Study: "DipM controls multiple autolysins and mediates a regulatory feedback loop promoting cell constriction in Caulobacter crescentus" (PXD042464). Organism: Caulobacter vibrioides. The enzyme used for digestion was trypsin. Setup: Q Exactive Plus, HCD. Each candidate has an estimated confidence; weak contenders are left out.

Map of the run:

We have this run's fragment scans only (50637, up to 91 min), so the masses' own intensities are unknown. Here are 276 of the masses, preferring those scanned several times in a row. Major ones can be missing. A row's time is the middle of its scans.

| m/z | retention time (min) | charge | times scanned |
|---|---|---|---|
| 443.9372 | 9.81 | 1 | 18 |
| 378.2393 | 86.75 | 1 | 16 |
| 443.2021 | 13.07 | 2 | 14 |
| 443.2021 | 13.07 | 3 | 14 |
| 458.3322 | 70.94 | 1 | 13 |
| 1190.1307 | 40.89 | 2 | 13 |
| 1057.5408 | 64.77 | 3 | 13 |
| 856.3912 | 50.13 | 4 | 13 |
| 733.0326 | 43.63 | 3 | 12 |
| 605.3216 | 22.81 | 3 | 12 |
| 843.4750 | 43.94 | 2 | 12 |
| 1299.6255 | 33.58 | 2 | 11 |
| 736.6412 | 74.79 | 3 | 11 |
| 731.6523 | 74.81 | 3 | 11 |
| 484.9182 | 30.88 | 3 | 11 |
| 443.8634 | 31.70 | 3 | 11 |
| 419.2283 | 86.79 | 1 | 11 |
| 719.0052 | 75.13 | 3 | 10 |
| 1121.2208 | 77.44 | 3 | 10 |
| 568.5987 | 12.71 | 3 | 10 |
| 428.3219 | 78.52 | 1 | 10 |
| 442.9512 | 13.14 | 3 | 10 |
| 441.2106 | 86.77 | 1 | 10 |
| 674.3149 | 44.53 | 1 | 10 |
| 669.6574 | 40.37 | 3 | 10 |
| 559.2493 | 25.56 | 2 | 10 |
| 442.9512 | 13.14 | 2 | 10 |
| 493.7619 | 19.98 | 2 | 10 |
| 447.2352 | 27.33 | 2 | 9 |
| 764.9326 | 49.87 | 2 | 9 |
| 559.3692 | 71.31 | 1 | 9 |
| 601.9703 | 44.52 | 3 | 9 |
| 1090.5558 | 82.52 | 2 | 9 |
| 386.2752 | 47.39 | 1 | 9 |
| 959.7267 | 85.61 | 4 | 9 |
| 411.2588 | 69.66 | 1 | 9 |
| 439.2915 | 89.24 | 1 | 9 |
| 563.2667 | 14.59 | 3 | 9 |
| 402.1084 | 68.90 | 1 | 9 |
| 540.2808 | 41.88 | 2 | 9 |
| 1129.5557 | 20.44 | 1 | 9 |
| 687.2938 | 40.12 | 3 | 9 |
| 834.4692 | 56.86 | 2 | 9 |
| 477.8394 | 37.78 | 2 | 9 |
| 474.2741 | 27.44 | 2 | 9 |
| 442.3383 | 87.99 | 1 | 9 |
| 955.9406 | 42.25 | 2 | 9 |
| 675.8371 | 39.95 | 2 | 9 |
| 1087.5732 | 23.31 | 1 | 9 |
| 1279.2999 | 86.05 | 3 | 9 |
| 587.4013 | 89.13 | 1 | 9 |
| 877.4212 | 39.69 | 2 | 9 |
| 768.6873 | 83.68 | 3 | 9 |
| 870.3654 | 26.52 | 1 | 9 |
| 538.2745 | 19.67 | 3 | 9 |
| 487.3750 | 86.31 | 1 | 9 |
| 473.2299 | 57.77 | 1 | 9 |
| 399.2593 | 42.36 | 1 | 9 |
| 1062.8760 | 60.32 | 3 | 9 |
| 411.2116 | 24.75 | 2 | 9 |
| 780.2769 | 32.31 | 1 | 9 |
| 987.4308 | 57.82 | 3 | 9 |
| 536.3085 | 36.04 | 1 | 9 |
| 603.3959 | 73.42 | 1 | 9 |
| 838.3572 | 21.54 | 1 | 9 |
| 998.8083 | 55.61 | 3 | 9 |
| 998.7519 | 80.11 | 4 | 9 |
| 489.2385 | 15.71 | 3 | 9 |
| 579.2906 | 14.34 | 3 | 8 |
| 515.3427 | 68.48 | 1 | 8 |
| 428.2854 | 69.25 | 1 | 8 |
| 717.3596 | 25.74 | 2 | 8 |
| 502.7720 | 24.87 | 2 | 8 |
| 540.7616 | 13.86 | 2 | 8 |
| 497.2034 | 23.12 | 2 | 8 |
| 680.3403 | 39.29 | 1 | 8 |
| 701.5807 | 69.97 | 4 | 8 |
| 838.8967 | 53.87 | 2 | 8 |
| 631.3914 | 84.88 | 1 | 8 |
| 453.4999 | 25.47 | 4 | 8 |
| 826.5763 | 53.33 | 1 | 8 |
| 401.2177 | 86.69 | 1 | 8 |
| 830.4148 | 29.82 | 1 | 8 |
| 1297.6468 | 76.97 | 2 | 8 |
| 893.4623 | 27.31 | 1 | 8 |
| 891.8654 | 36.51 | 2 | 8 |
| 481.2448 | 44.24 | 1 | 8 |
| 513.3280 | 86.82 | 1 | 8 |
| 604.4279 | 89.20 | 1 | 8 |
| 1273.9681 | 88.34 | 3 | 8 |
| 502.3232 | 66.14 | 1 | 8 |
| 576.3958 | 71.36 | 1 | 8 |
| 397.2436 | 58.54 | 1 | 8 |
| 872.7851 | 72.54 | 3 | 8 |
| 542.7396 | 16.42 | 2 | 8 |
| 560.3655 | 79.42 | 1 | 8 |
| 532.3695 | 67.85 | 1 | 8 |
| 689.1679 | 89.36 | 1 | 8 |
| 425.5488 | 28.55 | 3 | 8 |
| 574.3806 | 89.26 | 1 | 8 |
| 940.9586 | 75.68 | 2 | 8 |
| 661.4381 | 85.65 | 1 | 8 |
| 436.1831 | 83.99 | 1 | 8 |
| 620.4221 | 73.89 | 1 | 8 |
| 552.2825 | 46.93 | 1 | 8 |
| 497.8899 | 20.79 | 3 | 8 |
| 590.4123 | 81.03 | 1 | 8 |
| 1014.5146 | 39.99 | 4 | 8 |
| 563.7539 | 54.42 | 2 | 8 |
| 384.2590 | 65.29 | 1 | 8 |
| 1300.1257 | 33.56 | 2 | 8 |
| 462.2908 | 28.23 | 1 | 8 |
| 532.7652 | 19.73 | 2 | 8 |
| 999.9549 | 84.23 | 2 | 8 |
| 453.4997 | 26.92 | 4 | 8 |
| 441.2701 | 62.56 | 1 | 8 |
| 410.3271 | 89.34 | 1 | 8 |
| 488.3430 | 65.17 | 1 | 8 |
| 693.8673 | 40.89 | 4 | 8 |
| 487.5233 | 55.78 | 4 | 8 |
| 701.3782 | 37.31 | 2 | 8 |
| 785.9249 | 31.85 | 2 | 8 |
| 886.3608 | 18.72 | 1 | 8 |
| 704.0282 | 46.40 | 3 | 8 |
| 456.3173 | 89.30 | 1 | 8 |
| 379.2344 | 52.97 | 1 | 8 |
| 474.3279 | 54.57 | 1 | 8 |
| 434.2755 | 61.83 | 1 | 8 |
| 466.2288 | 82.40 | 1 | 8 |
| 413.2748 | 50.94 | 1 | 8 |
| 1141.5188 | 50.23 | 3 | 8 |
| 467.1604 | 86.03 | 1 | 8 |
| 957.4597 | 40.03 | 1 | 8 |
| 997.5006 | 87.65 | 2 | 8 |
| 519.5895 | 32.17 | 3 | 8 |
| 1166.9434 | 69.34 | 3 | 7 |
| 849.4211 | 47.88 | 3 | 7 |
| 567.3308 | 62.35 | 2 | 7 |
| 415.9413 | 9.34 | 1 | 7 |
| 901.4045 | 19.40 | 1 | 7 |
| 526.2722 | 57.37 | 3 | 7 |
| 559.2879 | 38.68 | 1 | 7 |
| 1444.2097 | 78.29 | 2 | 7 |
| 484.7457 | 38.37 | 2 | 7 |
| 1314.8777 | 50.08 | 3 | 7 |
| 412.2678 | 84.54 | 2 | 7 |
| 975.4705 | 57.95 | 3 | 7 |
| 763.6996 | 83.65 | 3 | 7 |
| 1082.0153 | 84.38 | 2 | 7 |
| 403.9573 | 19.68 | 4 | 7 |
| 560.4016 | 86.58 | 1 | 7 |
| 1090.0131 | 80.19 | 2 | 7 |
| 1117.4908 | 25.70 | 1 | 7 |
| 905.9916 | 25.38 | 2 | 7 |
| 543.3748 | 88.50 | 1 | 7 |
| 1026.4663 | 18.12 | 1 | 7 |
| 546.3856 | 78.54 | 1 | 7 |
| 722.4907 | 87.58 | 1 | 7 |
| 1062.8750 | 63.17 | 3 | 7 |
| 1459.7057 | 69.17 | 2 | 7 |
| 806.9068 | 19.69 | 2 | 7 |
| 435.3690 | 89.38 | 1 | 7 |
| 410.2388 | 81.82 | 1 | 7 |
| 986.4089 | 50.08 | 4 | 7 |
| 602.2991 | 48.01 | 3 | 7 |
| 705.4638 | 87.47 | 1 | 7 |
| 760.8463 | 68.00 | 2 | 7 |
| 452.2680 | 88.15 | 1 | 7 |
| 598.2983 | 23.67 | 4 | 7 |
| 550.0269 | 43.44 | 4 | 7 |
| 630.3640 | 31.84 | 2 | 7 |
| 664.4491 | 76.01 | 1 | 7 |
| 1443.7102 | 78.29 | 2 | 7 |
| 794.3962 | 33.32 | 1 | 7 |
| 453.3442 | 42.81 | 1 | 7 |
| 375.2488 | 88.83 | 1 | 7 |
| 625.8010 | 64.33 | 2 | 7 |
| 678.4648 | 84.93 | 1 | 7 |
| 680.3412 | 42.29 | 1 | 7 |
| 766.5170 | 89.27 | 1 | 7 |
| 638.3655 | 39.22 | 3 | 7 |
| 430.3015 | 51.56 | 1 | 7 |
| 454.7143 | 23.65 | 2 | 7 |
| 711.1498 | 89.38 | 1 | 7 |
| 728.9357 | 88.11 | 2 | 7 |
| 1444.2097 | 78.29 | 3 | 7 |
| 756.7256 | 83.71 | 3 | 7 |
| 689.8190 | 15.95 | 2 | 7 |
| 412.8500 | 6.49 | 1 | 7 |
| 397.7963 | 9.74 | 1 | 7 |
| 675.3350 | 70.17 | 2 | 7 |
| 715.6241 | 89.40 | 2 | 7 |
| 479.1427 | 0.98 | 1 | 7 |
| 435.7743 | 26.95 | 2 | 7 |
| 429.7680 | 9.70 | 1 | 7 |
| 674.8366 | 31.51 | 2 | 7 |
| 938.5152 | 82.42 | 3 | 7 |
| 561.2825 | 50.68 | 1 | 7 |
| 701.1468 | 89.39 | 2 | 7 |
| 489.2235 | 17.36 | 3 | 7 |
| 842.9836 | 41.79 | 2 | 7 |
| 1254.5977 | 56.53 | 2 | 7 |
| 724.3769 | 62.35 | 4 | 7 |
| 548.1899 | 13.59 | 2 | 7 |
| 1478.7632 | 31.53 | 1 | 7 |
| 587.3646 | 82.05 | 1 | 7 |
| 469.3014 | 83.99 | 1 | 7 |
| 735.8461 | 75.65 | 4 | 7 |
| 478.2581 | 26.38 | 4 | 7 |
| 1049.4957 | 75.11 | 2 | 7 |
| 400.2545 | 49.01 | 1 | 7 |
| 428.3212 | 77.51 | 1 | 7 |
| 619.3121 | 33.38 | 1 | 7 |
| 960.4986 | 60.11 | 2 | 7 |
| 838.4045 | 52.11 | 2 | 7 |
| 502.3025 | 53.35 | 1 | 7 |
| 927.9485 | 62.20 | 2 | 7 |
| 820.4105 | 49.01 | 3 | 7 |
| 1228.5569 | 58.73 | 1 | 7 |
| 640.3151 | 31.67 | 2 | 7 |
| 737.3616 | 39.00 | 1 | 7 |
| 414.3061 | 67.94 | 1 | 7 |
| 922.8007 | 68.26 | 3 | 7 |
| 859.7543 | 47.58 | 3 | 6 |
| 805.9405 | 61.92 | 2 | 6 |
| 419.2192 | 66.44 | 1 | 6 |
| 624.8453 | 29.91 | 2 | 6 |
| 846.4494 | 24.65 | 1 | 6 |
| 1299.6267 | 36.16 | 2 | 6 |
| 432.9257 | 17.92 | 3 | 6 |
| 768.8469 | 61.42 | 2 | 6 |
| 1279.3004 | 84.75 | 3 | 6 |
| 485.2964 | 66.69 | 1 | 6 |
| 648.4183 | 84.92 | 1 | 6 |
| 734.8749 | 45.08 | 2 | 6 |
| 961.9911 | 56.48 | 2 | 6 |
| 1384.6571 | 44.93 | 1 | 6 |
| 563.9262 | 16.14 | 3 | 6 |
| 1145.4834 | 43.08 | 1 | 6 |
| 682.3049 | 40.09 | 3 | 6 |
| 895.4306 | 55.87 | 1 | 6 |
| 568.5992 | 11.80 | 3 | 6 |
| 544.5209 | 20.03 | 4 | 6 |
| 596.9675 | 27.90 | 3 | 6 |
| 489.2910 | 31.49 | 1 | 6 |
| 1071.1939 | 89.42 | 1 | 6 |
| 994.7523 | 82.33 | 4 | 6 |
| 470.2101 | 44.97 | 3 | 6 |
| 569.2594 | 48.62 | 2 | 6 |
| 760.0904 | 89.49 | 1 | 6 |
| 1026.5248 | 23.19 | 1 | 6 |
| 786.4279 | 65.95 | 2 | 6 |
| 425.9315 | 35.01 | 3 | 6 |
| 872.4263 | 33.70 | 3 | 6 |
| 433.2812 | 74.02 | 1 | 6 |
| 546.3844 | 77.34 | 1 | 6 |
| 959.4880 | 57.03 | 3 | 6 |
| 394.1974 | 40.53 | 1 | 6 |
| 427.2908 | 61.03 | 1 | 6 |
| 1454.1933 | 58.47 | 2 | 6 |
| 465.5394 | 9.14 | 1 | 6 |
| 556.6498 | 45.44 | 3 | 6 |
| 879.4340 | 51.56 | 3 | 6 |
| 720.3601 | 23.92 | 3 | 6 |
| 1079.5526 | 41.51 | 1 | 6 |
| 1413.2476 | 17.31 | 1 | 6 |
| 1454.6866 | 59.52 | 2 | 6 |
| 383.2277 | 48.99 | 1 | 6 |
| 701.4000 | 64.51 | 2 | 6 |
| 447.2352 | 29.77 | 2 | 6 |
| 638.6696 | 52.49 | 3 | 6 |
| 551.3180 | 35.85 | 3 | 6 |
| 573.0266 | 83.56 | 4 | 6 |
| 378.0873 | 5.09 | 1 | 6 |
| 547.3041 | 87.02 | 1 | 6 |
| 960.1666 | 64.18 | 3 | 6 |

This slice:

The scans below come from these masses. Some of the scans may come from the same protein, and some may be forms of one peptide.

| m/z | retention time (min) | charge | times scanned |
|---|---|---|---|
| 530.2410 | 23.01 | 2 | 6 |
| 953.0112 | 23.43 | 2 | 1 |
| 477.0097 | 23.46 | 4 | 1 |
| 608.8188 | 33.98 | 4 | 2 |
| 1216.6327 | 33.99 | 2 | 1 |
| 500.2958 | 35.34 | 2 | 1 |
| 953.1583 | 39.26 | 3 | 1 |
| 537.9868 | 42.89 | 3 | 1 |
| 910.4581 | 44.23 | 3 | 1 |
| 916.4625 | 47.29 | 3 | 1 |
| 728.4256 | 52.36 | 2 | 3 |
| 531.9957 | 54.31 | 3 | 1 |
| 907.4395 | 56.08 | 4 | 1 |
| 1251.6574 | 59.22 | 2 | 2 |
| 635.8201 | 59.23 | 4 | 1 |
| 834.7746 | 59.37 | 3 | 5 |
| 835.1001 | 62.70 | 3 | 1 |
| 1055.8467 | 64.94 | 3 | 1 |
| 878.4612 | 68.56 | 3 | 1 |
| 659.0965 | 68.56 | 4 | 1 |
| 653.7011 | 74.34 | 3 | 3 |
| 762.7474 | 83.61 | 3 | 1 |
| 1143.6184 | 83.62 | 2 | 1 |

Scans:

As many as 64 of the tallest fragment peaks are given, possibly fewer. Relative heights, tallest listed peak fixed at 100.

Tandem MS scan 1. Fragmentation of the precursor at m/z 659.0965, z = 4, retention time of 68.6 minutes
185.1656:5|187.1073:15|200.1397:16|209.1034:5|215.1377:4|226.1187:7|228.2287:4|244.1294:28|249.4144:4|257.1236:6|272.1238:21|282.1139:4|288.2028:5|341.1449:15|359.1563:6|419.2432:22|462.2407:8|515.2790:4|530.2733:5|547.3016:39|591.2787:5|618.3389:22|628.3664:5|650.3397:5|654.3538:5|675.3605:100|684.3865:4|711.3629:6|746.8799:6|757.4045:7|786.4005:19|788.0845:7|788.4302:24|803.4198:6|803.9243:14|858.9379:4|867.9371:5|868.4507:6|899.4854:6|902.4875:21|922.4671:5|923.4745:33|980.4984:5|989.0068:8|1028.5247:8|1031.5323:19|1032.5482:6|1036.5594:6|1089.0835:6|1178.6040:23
Explained peaks: y2 288.2028, y3 419.2432, y4 547.3016, y5 618.3389, y6 675.3605, y8 902.4875, y9 1031.5323, y10 1178.6040, y12 2+ 711.3629, y13 2+ 746.8799, y14 2+ 803.4198, y15 2+ 867.9371, y17 2+ 989.0068, y21 3+ 788.0845, b3 272.1238, b4 359.1563, b8 786.4005, b9 899.4854, b10 1028.5247, y4-NH3 530.2733, y15-H2O 2+ 858.9379, y17-NH3 2+ 980.4984, b4-H2O 341.1449, a3 244.1294, int VS 187.1073, int AK 200.1397, int GAQ 257.1236
Hits:
#1 DGVSVAKEIELADKFENLGAQMIR - confident, 99%

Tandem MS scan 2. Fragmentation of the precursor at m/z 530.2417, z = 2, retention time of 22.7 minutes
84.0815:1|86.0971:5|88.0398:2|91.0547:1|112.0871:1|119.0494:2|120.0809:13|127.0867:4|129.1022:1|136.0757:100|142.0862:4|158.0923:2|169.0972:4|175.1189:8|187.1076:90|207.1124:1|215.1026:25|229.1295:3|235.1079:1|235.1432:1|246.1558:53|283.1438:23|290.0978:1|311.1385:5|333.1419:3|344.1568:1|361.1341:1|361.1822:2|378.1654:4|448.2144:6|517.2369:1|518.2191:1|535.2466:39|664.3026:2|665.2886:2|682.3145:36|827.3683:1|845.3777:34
Explained peaks: y1 175.1189, y2 246.1558, y3 361.1822, y4 448.2144, y5 535.2466, y6 682.3145, y7 845.3777, b2 215.1026, b3 378.1654, y1-NH3 158.0923, y2-NH3 229.1295, y3-NH3 344.1568, y5-H2O 517.2369, y5-NH3 518.2191, y6-H2O 664.3026, y6-NH3 665.2886, y7-H2O 827.3683, a1 88.0398, a2 187.1076, int FS-CO 207.1124, int FS 235.1079, int YF-CO 283.1438, int SSD 290.0978, int YF 311.1385, int SSDA 361.1341, Imm-R-NH3 112.0871, Imm-F 120.0809, Imm-Y 136.0757
Hits:
#1 DVYFSSDAR - confident, 99%

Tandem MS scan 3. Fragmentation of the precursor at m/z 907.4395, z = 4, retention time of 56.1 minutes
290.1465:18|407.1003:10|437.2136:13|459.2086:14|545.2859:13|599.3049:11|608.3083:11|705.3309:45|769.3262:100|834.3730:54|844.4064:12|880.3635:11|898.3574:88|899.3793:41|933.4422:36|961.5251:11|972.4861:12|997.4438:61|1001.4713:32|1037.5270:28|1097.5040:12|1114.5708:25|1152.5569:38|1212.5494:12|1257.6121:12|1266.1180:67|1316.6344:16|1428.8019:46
Explained peaks: y2 290.1465, y3 437.2136, y6 769.3262, y7 898.3574, y8 997.4438, b5 545.2859, b10 1001.4713, b11 1114.5708, b12 2+ 608.3083, b19 2+ 972.4861, b24 2+ 1266.1180, b24 3+ 844.4064, y6-CH4SO 705.3309, y7-CH4SO 834.3730, y7-H2O 880.3635, y8-CH4SO 933.4422, b12-H2O 2+ 599.3049, b24-NH3 2+ 1257.6121, int TVEE 459.2086
Hits:
#1 AMDKVGNEGVITVEEAKTAETELDVVEGM(ox)QFDR - probable, 90%

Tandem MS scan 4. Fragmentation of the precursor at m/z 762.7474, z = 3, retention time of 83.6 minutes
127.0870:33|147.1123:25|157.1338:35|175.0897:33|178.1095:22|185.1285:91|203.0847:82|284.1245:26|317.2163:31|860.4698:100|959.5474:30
Explained peaks: y1 147.1123, y3 317.2163, y8 860.4698, y9 959.5474, b2 203.0847, a2 175.0897, int IA-CO 157.1338, int IA 185.1285
Hits:
#1 AMLEDIAILTGAQVVSEDIGIK - possible, 60%

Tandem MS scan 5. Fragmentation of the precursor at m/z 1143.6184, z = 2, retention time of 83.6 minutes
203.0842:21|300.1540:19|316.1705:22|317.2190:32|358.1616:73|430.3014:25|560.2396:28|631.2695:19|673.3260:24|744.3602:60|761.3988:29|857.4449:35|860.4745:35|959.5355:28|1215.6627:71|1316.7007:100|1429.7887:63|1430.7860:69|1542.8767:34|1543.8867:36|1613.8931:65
Explained peaks: y3 317.2190, y4 430.3014, y7 761.3988, y8 860.4745, y9 959.5355, y12 1215.6627, y13 1316.7007, y14 1429.7887, y15 1542.8767, y16 1613.8931, b2 203.0842, b3 316.1705, b5 560.2396, b6 673.3260, b7 744.3602, b8 857.4449, int DIA 300.1540, int LED 358.1616, y14 13C 1430.7860, y15 13C 1543.8867
Hits:
#1 AMLEDIAILTGAQVVSEDIGIK - confident, 99%

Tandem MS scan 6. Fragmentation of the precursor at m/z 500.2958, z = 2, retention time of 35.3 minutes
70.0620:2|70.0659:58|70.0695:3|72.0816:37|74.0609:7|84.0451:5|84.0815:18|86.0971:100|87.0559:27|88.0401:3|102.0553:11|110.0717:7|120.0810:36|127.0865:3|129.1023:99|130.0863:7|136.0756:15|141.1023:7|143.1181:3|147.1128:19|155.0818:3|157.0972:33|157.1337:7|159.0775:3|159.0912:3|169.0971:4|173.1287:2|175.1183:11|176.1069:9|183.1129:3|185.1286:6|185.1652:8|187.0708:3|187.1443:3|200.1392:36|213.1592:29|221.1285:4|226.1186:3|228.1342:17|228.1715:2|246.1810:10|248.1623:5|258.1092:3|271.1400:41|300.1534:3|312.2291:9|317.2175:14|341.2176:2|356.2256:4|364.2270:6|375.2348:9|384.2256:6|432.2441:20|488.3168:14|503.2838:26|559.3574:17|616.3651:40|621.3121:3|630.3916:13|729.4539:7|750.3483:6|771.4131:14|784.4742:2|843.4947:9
Explained peaks: y1 147.1128, y2 246.1810, y3 317.2175, y4 432.2441, y5 503.2838, y6 616.3651, y7 729.4539, y8 843.4947, b2 157.0972, b3 271.1400, b4 384.2256, y1-NH3 130.0863, y2-H2O 228.1715, a2 129.1023, int LA-CO 157.1337, int AN(deam)-CO 159.0775, int LA 185.1286, int AN(deam) 187.0708, int NI-CO 200.1392, int NI 228.1342, int AN(deam)A 258.1092, int LAN(deam) 300.1534, int NIL 341.2176, Imm-V 72.0816, Imm-K-NH3 84.0815, Imm-L/I 86.0971, Imm-N 87.0559
Hits:
#1 GVNILAN(deam)AVK - confident, 99%

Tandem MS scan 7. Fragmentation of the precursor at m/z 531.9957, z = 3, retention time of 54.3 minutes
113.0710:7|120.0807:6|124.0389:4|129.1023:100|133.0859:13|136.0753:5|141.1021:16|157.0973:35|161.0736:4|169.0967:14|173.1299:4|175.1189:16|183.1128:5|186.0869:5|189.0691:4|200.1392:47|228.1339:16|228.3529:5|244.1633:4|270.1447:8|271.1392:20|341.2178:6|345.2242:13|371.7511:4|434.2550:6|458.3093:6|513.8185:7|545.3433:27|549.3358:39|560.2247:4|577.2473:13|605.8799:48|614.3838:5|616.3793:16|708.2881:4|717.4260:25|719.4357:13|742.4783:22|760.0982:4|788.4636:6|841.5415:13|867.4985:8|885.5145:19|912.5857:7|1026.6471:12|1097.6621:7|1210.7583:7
Compared with scan 6, this peptide measures about 594.39 Da heavier. The peaks in common include scan 6's b2 and b3. Shifted by that mass: that scan's y4 to 1026.6471 (y10 here), y5 to 1097.6621 (y11 here), y6 to 1210.7583 (y12 here).
Explained peaks: y2 244.1633, y6 614.3838, y7 742.4783, y7 2+ 371.7511, y8 841.5415, y9 912.5857, y10 1026.6471, y10 2+ 513.8185, y11 1097.6621, y11 2+ 549.3358, y12 1210.7583, y12 2+ 605.8799, y14 2+ 719.4357, b2 157.0973, b3 271.1392, a2 129.1023, int AN 186.0869, int NI-CO 200.1392, int NI 228.1339, int NIL 341.2178
Hits:
#1 GVNILANAVKVTLGPK - confident, 99%
Probable co-eluting peptide: GMM(ox)QLMPATASLVAR, charge 3, m/z 531.60; its peaks: y1 175.1189, b2 189.0691, y3 345.2242, y4 458.3093, b5 577.2473, y6 616.3793, b6 708.2881, y7 717.4260, y8 788.4636, y9 885.5145

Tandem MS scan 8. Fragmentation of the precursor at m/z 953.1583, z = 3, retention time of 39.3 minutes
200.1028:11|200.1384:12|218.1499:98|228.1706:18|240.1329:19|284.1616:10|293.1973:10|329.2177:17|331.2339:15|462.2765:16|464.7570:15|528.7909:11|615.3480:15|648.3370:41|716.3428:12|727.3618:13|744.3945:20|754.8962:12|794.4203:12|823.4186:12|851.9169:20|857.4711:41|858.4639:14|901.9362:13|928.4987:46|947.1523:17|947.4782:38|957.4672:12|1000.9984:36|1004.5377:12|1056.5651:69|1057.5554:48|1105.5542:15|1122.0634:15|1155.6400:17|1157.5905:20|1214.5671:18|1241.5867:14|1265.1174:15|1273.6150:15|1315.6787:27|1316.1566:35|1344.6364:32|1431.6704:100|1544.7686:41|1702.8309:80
Explained peaks: y2 218.1499, y3 331.2339, y4 462.2765, y6 648.3370, y9 1004.5377, y12 1273.6150, y13 1344.6364, y14 1431.6704, y14 2+ 716.3428, y15 1544.7686, y16 2+ 823.4186, y17 1702.8309, y17 2+ 851.9169, y20 2+ 1000.9984, y21 2+ 1057.5554, y22 2+ 1122.0634, y23 2+ 1157.5905, y25 2+ 1265.1174, y26 2+ 1315.6787, b2 228.1706, b3 329.2177, b6 615.3480, b7 744.3945, b8 857.4711, b9 928.4987, b9 2+ 464.7570, b10 1056.5651, b10 2+ 528.7909, b11 1155.6400, b22 2+ 1105.5542, y2-H2O 200.1384, b7-NH3 727.3618, prec-H2O 3+ 947.1523, prec-NH3 3+ 947.4782, int AQ 200.1028
Hits:
#1 KVTTNAEIAQVGTISAN(-nh3)GDKEVGEMIAK - likely, 70%

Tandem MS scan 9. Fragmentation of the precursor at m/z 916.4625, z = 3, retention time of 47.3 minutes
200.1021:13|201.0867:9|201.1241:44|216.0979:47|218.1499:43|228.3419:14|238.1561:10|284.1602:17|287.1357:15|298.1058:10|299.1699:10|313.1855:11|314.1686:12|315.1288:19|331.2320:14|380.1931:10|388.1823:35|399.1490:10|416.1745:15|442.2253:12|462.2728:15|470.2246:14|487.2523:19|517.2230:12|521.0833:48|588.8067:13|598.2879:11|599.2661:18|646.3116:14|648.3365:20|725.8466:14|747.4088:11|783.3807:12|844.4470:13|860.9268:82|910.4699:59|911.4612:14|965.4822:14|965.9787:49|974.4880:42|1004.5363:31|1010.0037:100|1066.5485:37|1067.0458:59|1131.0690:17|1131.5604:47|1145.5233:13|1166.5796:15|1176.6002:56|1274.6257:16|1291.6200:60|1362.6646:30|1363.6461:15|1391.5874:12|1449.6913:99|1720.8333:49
Explained peaks: y2 218.1499, y3 331.2320, y4 462.2728, y6 648.3365, y7 747.4088, y9 1004.5363, y11 1176.6002, y11 2+ 588.8067, y12 1291.6200, y12 2+ 646.3116, y13 1362.6646, y14 1449.6913, y17 1720.8333, y17 2+ 860.9268, y18 2+ 910.4699, y19 2+ 974.4880, y20 2+ 1010.0037, y21 2+ 1066.5485, y22 2+ 1131.0690, y23 2+ 1166.5796, b2 201.1241, b5 487.2523, y19-H2O 2+ 965.4822, y19-NH3 2+ 965.9787, b3-H2O 284.1602, b5-NH3 470.2246, b6-H2O 598.2879, b6-NH3 599.2661, b8-NH3 783.3807, b9-NH3 911.4612, int AQ 200.1021, int AE 201.0867, int TN 216.0979, int TNA 287.1357, int AQV 299.1699, int IAQ 313.1855, int AEI 314.1686, int NAE 315.1288, int TTNA 388.1823, int TNAE 416.1745, y21 2+ 13C 1067.0458
Hits:
#1 VTTNAEIAQVGTISAN(deam)GDKEVGEMIAK - confident, 99%

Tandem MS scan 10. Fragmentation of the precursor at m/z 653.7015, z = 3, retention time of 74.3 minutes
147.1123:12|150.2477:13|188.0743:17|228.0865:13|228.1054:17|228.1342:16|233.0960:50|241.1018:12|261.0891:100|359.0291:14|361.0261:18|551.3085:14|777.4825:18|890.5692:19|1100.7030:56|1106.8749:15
Explained peaks: y1 147.1123, y6 777.4825, y7 890.5692, y9 1100.7030, b2 261.0891, a2 233.0960, int VQ 228.1342
Hits:
#1 MEVQLEEPLILLFEKK - probable, 90%

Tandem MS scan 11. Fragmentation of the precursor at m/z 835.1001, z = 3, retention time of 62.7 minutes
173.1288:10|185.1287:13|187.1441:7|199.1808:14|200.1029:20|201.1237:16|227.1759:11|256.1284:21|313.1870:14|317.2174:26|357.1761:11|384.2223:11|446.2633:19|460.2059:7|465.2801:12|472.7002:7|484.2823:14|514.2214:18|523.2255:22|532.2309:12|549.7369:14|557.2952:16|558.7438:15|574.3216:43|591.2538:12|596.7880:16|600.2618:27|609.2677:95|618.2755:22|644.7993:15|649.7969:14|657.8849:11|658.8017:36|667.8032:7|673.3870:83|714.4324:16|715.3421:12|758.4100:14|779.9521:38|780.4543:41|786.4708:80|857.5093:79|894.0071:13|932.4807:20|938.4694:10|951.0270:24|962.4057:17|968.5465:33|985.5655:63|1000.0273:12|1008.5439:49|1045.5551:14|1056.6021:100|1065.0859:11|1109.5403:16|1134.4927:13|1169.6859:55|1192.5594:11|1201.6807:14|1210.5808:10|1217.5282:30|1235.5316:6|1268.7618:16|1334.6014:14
Explained peaks: y3 317.2174, y4 446.2633, y5 574.3216, y6 673.3870, y7 786.4708, y8 857.5093, y9 985.5655, y10 1056.6021, y11 1169.6859, y12 1268.7618, b4 460.2059, b10 962.4057, b11 2+ 532.2309, b12 1134.4927, b13 1235.5316, b13 2+ 618.2755, b14 1334.6014, b14 2+ 667.8032, y5-NH3 557.2952, y9-NH3 968.5465, y9-H2O 2+ 484.2823, b5-NH3 514.2214, b10-H2O 2+ 472.7002, b11-H2O 2+ 523.2255, b12-H2O 2+ 558.7438, b13-H2O 1217.5282, b13-H2O 2+ 609.2677, b14-H2O 2+ 658.8017, b15-H2O 2+ 715.3421, int TV-CO 173.1288, int LA 185.1287, int AQ 200.1029, int TV 201.1237, int LAQ 313.1870, int VQE 357.1761, int LAQA 384.2223
Hits:
#1 TN(deam)DKAGDGTTTATVLAQAIVQEGLK - probable, 95%

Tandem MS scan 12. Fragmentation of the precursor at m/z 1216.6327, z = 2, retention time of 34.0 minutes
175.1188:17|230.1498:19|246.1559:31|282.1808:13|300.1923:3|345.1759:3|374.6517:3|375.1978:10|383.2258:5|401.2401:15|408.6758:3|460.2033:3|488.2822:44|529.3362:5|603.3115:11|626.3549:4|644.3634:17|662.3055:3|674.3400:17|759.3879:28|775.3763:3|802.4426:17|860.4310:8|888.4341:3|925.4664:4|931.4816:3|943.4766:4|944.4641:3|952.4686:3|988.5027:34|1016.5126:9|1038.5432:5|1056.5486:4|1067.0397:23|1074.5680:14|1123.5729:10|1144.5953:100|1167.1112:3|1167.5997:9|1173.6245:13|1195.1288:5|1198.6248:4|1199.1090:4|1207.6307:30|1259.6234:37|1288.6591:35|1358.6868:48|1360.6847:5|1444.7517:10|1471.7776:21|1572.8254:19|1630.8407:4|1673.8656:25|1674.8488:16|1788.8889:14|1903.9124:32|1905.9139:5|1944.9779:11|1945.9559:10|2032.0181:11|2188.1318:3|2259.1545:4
Explained peaks: y1 175.1188, y2 246.1559, y3 375.1978, y4 488.2822, y5 603.3115, y6 674.3400, y7 802.4426, y8 931.4816, y9 988.5027, y11 1144.5953, y12 1259.6234, y13 1358.6868, y14 1471.7776, y15 1572.8254, y16 1673.8656, y17 1788.8889, y18 1903.9124, y18 2+ 952.4686, y19 2032.0181, y19 2+ 1016.5126, y20 2+ 1067.0397, y21 2+ 1123.5729, y22 2+ 1167.1112, b3 300.1923, b4 401.2401, b5 529.3362, b6 644.3634, b7 759.3879, b8 860.4310, b10 1074.5680, b11 1173.6245, b12 1288.6591, b14 1444.7517, b19 1944.9779, b3-H2O 282.1808, b4-H2O 383.2258, b6-H2O 626.3549, b9-H2O 943.4766, b9-NH3 944.4641, b10-H2O 1056.5486, prec-H2O 2+ 1207.6307, int TK 230.1498, int TKD 345.1759, int TKDD 460.2033
Hits:
#1 VSITKDDTTIVDGVGEKADIEAR - confident, 99%

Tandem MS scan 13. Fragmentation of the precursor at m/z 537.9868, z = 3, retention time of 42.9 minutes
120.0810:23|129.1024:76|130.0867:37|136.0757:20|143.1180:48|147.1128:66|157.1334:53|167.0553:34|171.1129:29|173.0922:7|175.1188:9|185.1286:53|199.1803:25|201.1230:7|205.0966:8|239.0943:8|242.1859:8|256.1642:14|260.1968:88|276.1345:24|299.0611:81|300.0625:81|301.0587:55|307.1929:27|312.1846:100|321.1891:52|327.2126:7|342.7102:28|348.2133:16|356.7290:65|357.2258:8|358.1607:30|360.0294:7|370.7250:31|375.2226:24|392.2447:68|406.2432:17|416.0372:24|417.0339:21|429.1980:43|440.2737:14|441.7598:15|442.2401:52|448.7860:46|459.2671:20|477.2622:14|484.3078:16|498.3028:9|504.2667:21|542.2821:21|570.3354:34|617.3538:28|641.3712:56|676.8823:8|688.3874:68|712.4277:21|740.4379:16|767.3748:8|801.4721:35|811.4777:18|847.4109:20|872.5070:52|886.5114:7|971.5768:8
Explained peaks: y1 147.1128, y2 260.1968, y3 375.2226, y4 504.2667, y5 617.3538, y6 688.3874, y7 801.4721, y8 872.5070, y9 971.5768, b3 327.2126, b4 442.2401, b5 570.3354, b6 641.3712, b6 2+ 321.1891, b7 740.4379, b7 2+ 370.7250, b8 811.4777, b8 2+ 406.2432, b10 2+ 498.3028, b13 2+ 676.8823, y1-H2O 129.1024, y1-NH3 130.0867, y2-H2O 242.1859, b6-H2O 2+ 312.1846, int GI-CO 143.1180, int AI-CO 157.1334, int GI 171.1129, int AI 185.1286, int AIA 256.1642, int IED 358.1607, int AIED 429.1980
Hits:
#1 RGIDKAVAIAIEDIK - confident, 99%

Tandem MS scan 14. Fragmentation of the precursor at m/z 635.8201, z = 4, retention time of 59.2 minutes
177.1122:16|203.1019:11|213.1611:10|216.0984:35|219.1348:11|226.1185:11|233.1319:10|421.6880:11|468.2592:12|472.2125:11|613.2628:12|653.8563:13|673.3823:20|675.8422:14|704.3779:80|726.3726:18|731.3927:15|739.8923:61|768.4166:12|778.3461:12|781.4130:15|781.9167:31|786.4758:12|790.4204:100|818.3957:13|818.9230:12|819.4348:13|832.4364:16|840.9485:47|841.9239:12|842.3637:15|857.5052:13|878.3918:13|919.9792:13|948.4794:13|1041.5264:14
Explained peaks: none made
Hits: unassigned

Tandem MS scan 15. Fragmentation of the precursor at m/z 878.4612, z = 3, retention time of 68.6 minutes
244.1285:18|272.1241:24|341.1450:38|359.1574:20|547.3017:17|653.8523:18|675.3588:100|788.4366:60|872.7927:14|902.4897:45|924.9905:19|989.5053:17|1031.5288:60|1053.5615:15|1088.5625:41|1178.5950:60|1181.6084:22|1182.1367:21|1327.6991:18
The same neutral mass as scan 1, in a different charge state and at about the same time. The peaks in common include scan 1's b3, b4, y4, y6, y8, y9 and y10.
Explained peaks: y4 547.3017, y6 675.3588, y7 788.4366, y8 902.4897, y9 1031.5288, y10 1178.5950, y11 2+ 653.8523, y19 2+ 1088.5625, y21 2+ 1181.6084, b3 272.1241, b4 359.1574, b13 1327.6991, b4-H2O 341.1450, a3 244.1285, prec-NH3 3+ 872.7927
Hits:
#1 DGVSVAKEIELADKFENLGAQMIR - probable, 90%

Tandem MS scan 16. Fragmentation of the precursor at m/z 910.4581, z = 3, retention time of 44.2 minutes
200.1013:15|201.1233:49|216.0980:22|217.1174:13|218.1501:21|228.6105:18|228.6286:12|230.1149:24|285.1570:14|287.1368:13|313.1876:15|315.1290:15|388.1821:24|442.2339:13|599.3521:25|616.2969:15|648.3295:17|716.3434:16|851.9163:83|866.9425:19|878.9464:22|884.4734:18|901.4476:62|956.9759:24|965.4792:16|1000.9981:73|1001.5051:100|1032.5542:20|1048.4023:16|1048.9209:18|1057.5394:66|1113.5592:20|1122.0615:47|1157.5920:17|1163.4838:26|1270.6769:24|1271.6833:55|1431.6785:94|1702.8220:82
Explained peaks: y2 218.1501, y6 648.3295, y14 1431.6785, y14 2+ 716.3434, y17 1702.8220, y17 2+ 851.9163, y18 2+ 901.4476, y19 2+ 965.4792, y20 2+ 1000.9981, y21 2+ 1057.5394, y22 2+ 1122.0615, y23 2+ 1157.5920, b2 201.1233, b6 616.2969, y19-NH3 2+ 956.9759, y22-NH3 2+ 1113.5592, int AQ 200.1013, int TN 216.0980, int QVG 285.1570, int TNA 287.1368, int IAQ 313.1876, int NAE 315.1290, int TTNA 388.1821, y20 2+ 13C 1001.5051
Hits:
#1 VTTNAEIAQVGTISAN(-nh3)GDKEVGEMIAK - unlikely, 35%

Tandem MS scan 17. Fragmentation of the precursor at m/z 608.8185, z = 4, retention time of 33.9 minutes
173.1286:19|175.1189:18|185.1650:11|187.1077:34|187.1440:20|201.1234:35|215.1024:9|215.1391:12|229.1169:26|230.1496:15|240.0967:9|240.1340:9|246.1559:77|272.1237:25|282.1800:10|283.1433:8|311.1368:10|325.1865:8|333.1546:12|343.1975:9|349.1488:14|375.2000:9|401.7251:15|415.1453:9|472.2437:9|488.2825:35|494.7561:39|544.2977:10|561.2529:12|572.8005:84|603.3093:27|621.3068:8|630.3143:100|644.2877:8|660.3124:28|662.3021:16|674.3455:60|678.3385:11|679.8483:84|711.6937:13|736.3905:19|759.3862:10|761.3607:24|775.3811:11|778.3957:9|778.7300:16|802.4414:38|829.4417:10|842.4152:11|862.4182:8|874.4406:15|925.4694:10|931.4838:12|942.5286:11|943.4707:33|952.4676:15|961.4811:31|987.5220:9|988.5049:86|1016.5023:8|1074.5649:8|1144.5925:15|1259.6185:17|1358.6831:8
The same neutral mass as scan 12, in a different charge state and at about the same time. Recurring here: scan 12's y6, y7, y8, y9, y11, y12, y13 and y18 2+.
Explained peaks: y1 175.1189, y2 246.1559, y3 375.2000, y4 488.2825, y5 603.3093, y6 674.3455, y7 802.4414, y7 2+ 401.7251, y8 931.4838, y9 988.5049, y9 2+ 494.7561, y11 1144.5925, y11 2+ 572.8005, y12 1259.6185, y12 2+ 630.3143, y13 1358.6831, y13 2+ 679.8483, y14 2+ 736.3905, y18 2+ 952.4676, y20 3+ 711.6937, y22 3+ 778.3957, b2 187.1077, b7 759.3862, b9 961.4811, b10 1074.5649, y12-H2O 2+ 621.3068, b3-H2O 282.1800, b9-H2O 943.4707, b9-H2O 2+ 472.2437, int SI-CO 173.1286, int IT-CO 187.1440, int SI 201.1234, int VD 215.1024, int IT 215.1391, int TK 230.1496, int VDG 272.1237, y22 3+ 13C 778.7300
Hits:
#1 VSITKDDTTIVDGVGEKADIEAR - confident, 99%
Probable co-eluting peptide: EVIITPEQMR, charge 2, m/z 608.32; its peaks: b2 229.1169, y5 660.3124, y6 761.3607, y7 874.4406, y8 987.5220

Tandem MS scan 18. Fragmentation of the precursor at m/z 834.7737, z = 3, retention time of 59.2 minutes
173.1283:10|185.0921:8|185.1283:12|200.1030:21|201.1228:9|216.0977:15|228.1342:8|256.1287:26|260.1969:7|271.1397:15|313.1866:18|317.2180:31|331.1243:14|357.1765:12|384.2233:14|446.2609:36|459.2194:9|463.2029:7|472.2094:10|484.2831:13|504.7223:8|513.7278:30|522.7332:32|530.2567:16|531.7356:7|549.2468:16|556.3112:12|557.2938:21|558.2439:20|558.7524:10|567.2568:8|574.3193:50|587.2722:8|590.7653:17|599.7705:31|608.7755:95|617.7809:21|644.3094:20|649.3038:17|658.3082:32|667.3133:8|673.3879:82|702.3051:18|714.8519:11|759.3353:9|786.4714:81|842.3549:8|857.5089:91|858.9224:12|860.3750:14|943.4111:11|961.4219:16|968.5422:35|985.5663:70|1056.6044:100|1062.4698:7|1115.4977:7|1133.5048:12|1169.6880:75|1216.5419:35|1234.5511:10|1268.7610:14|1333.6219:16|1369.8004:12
Against scan 11, this peptide measures about 0.98 Da lighter. Shared peaks include scan 11's y5, y6, y7, y8, y9, y10, y11 and y12. Moved by the same mass, divided by the ion's charge: scan 11's b4 to 459.2194, b10 to 961.4219, b11 2+ to 531.7356, b12 to 1133.5048, b13 to 1234.5511.
Explained peaks: y2 260.1969, y3 317.2180, y4 446.2609, y5 574.3193, y6 673.3879, y7 786.4714, y8 857.5089, y9 985.5663, y10 1056.6044, y11 1169.6880, y12 1268.7610, y13 1369.8004, b2 216.0977, b3 331.1243, b4 459.2194, b5 530.2567, b6 587.2722, b7 702.3051, b9 860.3750, b10 961.4219, b11 1062.4698, b11 2+ 531.7356, b12 1133.5048, b12 2+ 567.2568, b13 1234.5511, b13 2+ 617.7809, b14 1333.6219, b14 2+ 667.3133, b18 2+ 858.9224, y5-H2O 556.3112, y5-NH3 557.2938, y9-NH3 968.5422, y9-H2O 2+ 484.2831, b10-H2O 943.4111, b10-H2O 2+ 472.2094, b11-H2O 2+ 522.7332, b12-H2O 1115.4977, b13-H2O 1216.5419, b13-H2O 2+ 608.7755, b14-H2O 2+ 658.3082, b15-H2O 2+ 714.8519, int TV-CO 173.1283, int LA 185.1283, int AQ 200.1030, int TV 201.1228, int VQ 228.1342, int AQA 271.1397, int LAQ 313.1866, int VQE 357.1765, int LAQA 384.2233
Hits:
#1 TNDKAGDGTTTATVLAQAIVQEGLK - confident, 99%

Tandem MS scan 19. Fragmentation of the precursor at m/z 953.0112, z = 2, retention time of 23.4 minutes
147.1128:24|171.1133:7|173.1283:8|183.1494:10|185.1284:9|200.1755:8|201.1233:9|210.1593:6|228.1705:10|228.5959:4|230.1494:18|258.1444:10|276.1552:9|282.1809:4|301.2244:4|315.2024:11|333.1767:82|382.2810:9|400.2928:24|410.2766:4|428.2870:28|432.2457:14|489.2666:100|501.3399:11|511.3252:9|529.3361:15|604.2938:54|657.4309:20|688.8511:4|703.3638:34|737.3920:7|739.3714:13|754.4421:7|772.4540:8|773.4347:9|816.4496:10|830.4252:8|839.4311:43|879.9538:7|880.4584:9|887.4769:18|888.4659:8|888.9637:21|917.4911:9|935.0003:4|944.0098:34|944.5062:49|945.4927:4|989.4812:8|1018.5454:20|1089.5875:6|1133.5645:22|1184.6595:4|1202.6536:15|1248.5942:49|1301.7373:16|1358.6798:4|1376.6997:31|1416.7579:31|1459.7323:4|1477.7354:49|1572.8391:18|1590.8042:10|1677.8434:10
Explained peaks: y1 147.1128, y2 276.1552, y3 333.1767, y4 432.2457, y5 489.2666, y6 604.2938, y7 703.3638, y8 816.4496, y9 917.4911, y10 1018.5454, y11 1133.5645, y12 1248.5942, y13 1376.6997, y13 2+ 688.8511, y14 1477.7354, y14 2+ 739.3714, y15 1590.8042, y16 1677.8434, y16 2+ 839.4311, y17 2+ 888.9637, b2 228.1705, b3 315.2024, b4 428.2870, b5 529.3361, b6 657.4309, b7 772.4540, b8 887.4769, b10 1089.5875, b11 1202.6536, b12 1301.7373, b13 1416.7579, b14 2+ 737.3920, b15 1572.8391, b17 2+ 879.9538, y2-H2O 258.1444, y13-H2O 1358.6798, y14-H2O 1459.7323, y16-H2O 2+ 830.4252, y17-NH3 2+ 880.4584, b2-H2O 210.1593, b4-H2O 410.2766, b5-H2O 511.3252, b7-H2O 754.4421, b11-H2O 1184.6595, a2 200.1755, a4 400.2928, a5 501.3399, prec-H2O 2+ 944.0098, prec-NH3 2+ 944.5062, int SI-CO 173.1283, int SI 201.1233, int TK 230.1494
Hits:
#1 KVSITKDDTTIVDGVGEK - confident, 99%

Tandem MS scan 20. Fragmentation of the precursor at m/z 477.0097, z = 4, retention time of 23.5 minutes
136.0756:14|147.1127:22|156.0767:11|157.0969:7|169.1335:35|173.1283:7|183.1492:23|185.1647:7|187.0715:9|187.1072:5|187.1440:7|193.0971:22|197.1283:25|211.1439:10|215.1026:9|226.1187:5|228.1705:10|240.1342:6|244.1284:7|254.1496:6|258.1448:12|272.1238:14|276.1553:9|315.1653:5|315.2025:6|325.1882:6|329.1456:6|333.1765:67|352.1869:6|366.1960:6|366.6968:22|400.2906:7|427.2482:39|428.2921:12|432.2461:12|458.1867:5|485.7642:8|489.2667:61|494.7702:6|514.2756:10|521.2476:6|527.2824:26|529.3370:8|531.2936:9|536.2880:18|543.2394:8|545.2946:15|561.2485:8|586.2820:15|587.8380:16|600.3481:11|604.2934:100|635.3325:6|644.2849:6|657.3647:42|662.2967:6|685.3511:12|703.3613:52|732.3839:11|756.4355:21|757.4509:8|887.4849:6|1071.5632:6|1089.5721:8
The same neutral mass as scan 19, in a different charge state and at about the same time. Recurring here: scan 19's b10, y1, y2, y3, y4, y5, y6 and y7.
Explained peaks: y1 147.1127, y2 276.1553, y3 333.1765, y4 432.2461, y5 489.2667, y6 604.2934, y7 703.3613, y7 2+ 352.1869, b2 228.1705, b3 315.2025, b5 529.3370, b8 887.4849, b9 2+ 494.7702, b10 1089.5721, b10 2+ 545.2946, y2-H2O 258.1448, y3-H2O 315.1653, y6-H2O 586.2820, y7-H2O 685.3511, b2-NH3 211.1439, b9-H2O 2+ 485.7642, b10-H2O 1071.5632, b10-H2O 2+ 536.2880, int GV 157.0969, int GE 187.0715, int VS 187.1072, int VD 215.1026, int KD 244.1284, int VDG 272.1238, int DGVG 329.1456
Hits:
#1 KVSITKDDTTIVDGVGEK - confident, 99%

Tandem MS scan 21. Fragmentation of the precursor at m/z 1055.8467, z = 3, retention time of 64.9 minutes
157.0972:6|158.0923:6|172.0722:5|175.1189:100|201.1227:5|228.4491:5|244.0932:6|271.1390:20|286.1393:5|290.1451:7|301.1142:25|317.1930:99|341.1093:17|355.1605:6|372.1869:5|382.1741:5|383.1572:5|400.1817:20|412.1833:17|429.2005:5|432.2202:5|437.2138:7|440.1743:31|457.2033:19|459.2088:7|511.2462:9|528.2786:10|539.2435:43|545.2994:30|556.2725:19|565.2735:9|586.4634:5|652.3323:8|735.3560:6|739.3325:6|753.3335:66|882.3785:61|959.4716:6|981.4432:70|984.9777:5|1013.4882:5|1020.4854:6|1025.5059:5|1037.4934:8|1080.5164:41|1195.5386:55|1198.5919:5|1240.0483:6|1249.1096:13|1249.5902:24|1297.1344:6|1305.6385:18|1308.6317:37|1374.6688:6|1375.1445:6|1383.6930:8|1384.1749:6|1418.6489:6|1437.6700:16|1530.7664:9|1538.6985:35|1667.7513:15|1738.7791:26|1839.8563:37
Explained peaks: y1 175.1189, y2 290.1451, y3 437.2138, y4 565.2735, y6 753.3335, y7 882.3785, y8 981.4432, y9 1080.5164, y10 1195.5386, y11 1308.6317, y12 1437.6700, y13 1538.6985, y14 1667.7513, y15 1738.7791, y16 1839.8563, y23 2+ 1305.6385, y25 2+ 1383.6930, b2 157.0972, b3 271.1390, b4 400.1817, b5 457.2033, b6 556.2725, b12 1198.5919, y1-NH3 158.0923, y23-NH3 2+ 1297.1344, y25-H2O 2+ 1374.6688, b4-H2O 382.1741, b4-NH3 383.1572, b5-NH3 440.1743, b6-NH3 539.2435, b7-NH3 652.3323, a4 372.1869, a6 528.2786, int GN 172.0722, int TV 201.1227, int NE 244.0932, int EGV 286.1393, int GNE 301.1142, int VEEA 429.2005, int TVEE 459.2088
Hits:
#1 VGNEGVITVEEAKTAETELDVVEGMQFDR - confident, 99%

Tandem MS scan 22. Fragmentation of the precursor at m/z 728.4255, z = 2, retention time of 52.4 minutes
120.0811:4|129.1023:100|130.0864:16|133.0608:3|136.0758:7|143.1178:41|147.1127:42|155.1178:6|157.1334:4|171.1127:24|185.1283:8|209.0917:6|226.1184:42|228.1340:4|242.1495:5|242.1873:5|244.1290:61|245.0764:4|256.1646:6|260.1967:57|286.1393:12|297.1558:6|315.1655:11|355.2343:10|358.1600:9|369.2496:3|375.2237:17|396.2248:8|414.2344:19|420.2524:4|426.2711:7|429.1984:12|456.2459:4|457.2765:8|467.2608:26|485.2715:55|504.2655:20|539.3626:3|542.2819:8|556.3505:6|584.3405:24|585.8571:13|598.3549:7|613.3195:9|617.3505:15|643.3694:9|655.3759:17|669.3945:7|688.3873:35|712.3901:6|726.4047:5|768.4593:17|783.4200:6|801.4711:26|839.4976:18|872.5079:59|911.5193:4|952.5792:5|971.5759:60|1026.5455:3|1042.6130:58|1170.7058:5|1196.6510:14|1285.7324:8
Compared with scan 13, this peptide measures about 156.10 Da lighter. The peaks in common include that scan's y2, y3, y4, y5, y6, y7, y8 and y9. Moved by the same mass: scan 13's b3 to 171.1127 (b2 here), b4 to 286.1393 (b3 here), b5 to 414.2344 (b4 here), b6 to 485.2715 (b5 here), b7 to 584.3405 (b6 here).
Explained peaks: y1 147.1127, y2 260.1967, y3 375.2237, y4 504.2655, y5 617.3505, y6 688.3873, y7 801.4711, y8 872.5079, y9 971.5759, y10 1042.6130, y11 1170.7058, y11 2+ 585.8571, y12 1285.7324, y12 2+ 643.3694, b2 171.1127, b3 286.1393, b4 414.2344, b5 485.2715, b6 584.3405, b7 655.3759, b8 768.4593, b9 839.4976, b9 2+ 420.2524, b10 952.5792, b12 1196.6510, y1-H2O 129.1023, y1-NH3 130.0864, y2-H2O 242.1873, b4-H2O 396.2248, b5-H2O 467.2608, a2 143.1178, a5 457.2765, int AI-CO 157.1334, int AI 185.1283, int AVA 242.1495, int DK 244.1290, int ED 245.0764, int AIA 256.1646, int DKA 315.1655, int AVAI 355.2343, int IED 358.1600, int AIAI 369.2496, int AIED 429.1984
Hits:
#1 GIDKAVAIAIEDIK - confident, 99%

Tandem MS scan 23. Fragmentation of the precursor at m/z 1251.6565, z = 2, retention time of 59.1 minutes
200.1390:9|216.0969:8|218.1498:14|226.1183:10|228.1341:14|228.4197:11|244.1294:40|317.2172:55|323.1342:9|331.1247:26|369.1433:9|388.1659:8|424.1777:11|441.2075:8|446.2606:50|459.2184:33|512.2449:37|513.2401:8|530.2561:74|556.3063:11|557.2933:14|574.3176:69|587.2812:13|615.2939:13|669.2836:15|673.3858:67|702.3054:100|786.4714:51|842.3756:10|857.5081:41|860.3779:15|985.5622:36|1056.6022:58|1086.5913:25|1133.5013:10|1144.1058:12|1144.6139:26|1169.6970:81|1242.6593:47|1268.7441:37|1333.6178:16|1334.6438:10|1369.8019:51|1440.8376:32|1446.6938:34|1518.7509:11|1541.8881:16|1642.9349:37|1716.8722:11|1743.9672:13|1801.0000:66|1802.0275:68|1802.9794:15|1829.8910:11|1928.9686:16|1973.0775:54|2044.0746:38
Same neutral mass as scan 18, in a different charge state and at about the same time. Shared peaks include that scan's y6, y7, y8, y9, y10, y11, y12 and y13.
Explained peaks: y3 317.2172, y4 446.2606, y5 574.3176, y6 673.3858, y7 786.4714, y8 857.5081, y9 985.5622, y10 1056.6022, y11 1169.6970, y12 1268.7441, y13 1369.8019, y14 1440.8376, y15 1541.8881, y16 1642.9349, y17 1743.9672, y18 1801.0000, y21 2044.0746, y22 2+ 1086.5913, y23 2+ 1144.1058, b2 216.0969, b3 331.1247, b4 459.2184, b5 530.2561, b6 587.2812, b7 702.3054, b9 860.3779, b12 1133.5013, b14 1333.6178, b15 1446.6938, b20 1928.9686, y5-H2O 556.3063, y5-NH3 557.2933, b4-H2O 441.2075, b5-H2O 512.2449, prec-H2O 2+ 1242.6593, int KA 200.1390, int VQ 228.1341, int DK 244.1294, y23 2+ 13C 1144.6139
Hits:
#1 TNDKAGDGTTTATVLAQAIVQEGLK - confident, 99%

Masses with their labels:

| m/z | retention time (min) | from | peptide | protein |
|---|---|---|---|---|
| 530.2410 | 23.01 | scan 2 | DVYFSSDAR | groEL |
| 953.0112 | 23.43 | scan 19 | KVSITKDDTTIVDGVGEK | groEL |
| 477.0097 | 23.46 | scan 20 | KVSITKDDTTIVDGVGEK | groEL |
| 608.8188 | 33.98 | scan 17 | VSITKDDTTIVDGVGEKADIEAR | groEL |
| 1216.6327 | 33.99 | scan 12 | VSITKDDTTIVDGVGEKADIEAR | groEL |
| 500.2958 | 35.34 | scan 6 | GVNILAN(deam)AVK | groEL |
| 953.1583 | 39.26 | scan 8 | KVTTNAEIAQVGTISAN(-nh3)GDKEVGEMIAK (uncertain) | groEL, if the peptide is right |
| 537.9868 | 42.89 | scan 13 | RGIDKAVAIAIEDIK | groEL |
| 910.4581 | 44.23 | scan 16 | VTTNAEIAQVGTISAN(-nh3)GDKEVGEMIAK (only a guess) | groEL, if the peptide is right |
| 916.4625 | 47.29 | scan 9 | VTTNAEIAQVGTISAN(deam)GDKEVGEMIAK | groEL |
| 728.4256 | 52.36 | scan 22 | GIDKAVAIAIEDIK | groEL |
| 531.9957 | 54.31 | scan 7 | GVNILANAVKVTLGPK | groEL |
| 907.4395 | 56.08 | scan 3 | AMDKVGNEGVITVEEAKTAETELDVVEGM(ox)QFDR | groEL |
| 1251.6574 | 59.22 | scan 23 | TNDKAGDGTTTATVLAQAIVQEGLK | groEL |
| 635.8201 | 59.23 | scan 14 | unknown | - |
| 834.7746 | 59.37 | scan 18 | TNDKAGDGTTTATVLAQAIVQEGLK | groEL |
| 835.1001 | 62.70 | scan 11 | TN(deam)DKAGDGTTTATVLAQAIVQEGLK | groEL |
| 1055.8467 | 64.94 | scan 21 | VGNEGVITVEEAKTAETELDVVEGMQFDR | groEL |
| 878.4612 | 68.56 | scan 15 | DGVSVAKEIELADKFENLGAQMIR | groEL |
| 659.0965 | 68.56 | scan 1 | DGVSVAKEIELADKFENLGAQMIR | groEL |
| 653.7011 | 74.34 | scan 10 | MEVQLEEPLILLFEKK | groEL |
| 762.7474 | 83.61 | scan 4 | AMLEDIAILTGAQVVSEDIGIK (uncertain) | groEL, if the peptide is right |
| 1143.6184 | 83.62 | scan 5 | AMLEDIAILTGAQVVSEDIGIK | groEL |

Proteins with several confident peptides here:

- Scans 1, 2, 3, 5, 6, 7, 9, 10, 11, 12, 13, 15, 17, 18, 19, 20, 21, 22 and 23: 14 peptides of Chaperonin GroEL (groEL, B8H163). These scans cover residues 5-13, 19-34, 52-75, 81-105, 118-132, 138-197, 211-226, 287-308 and 322-345 of its 547 residues. Scans 4, 8 and 16 may belong here too.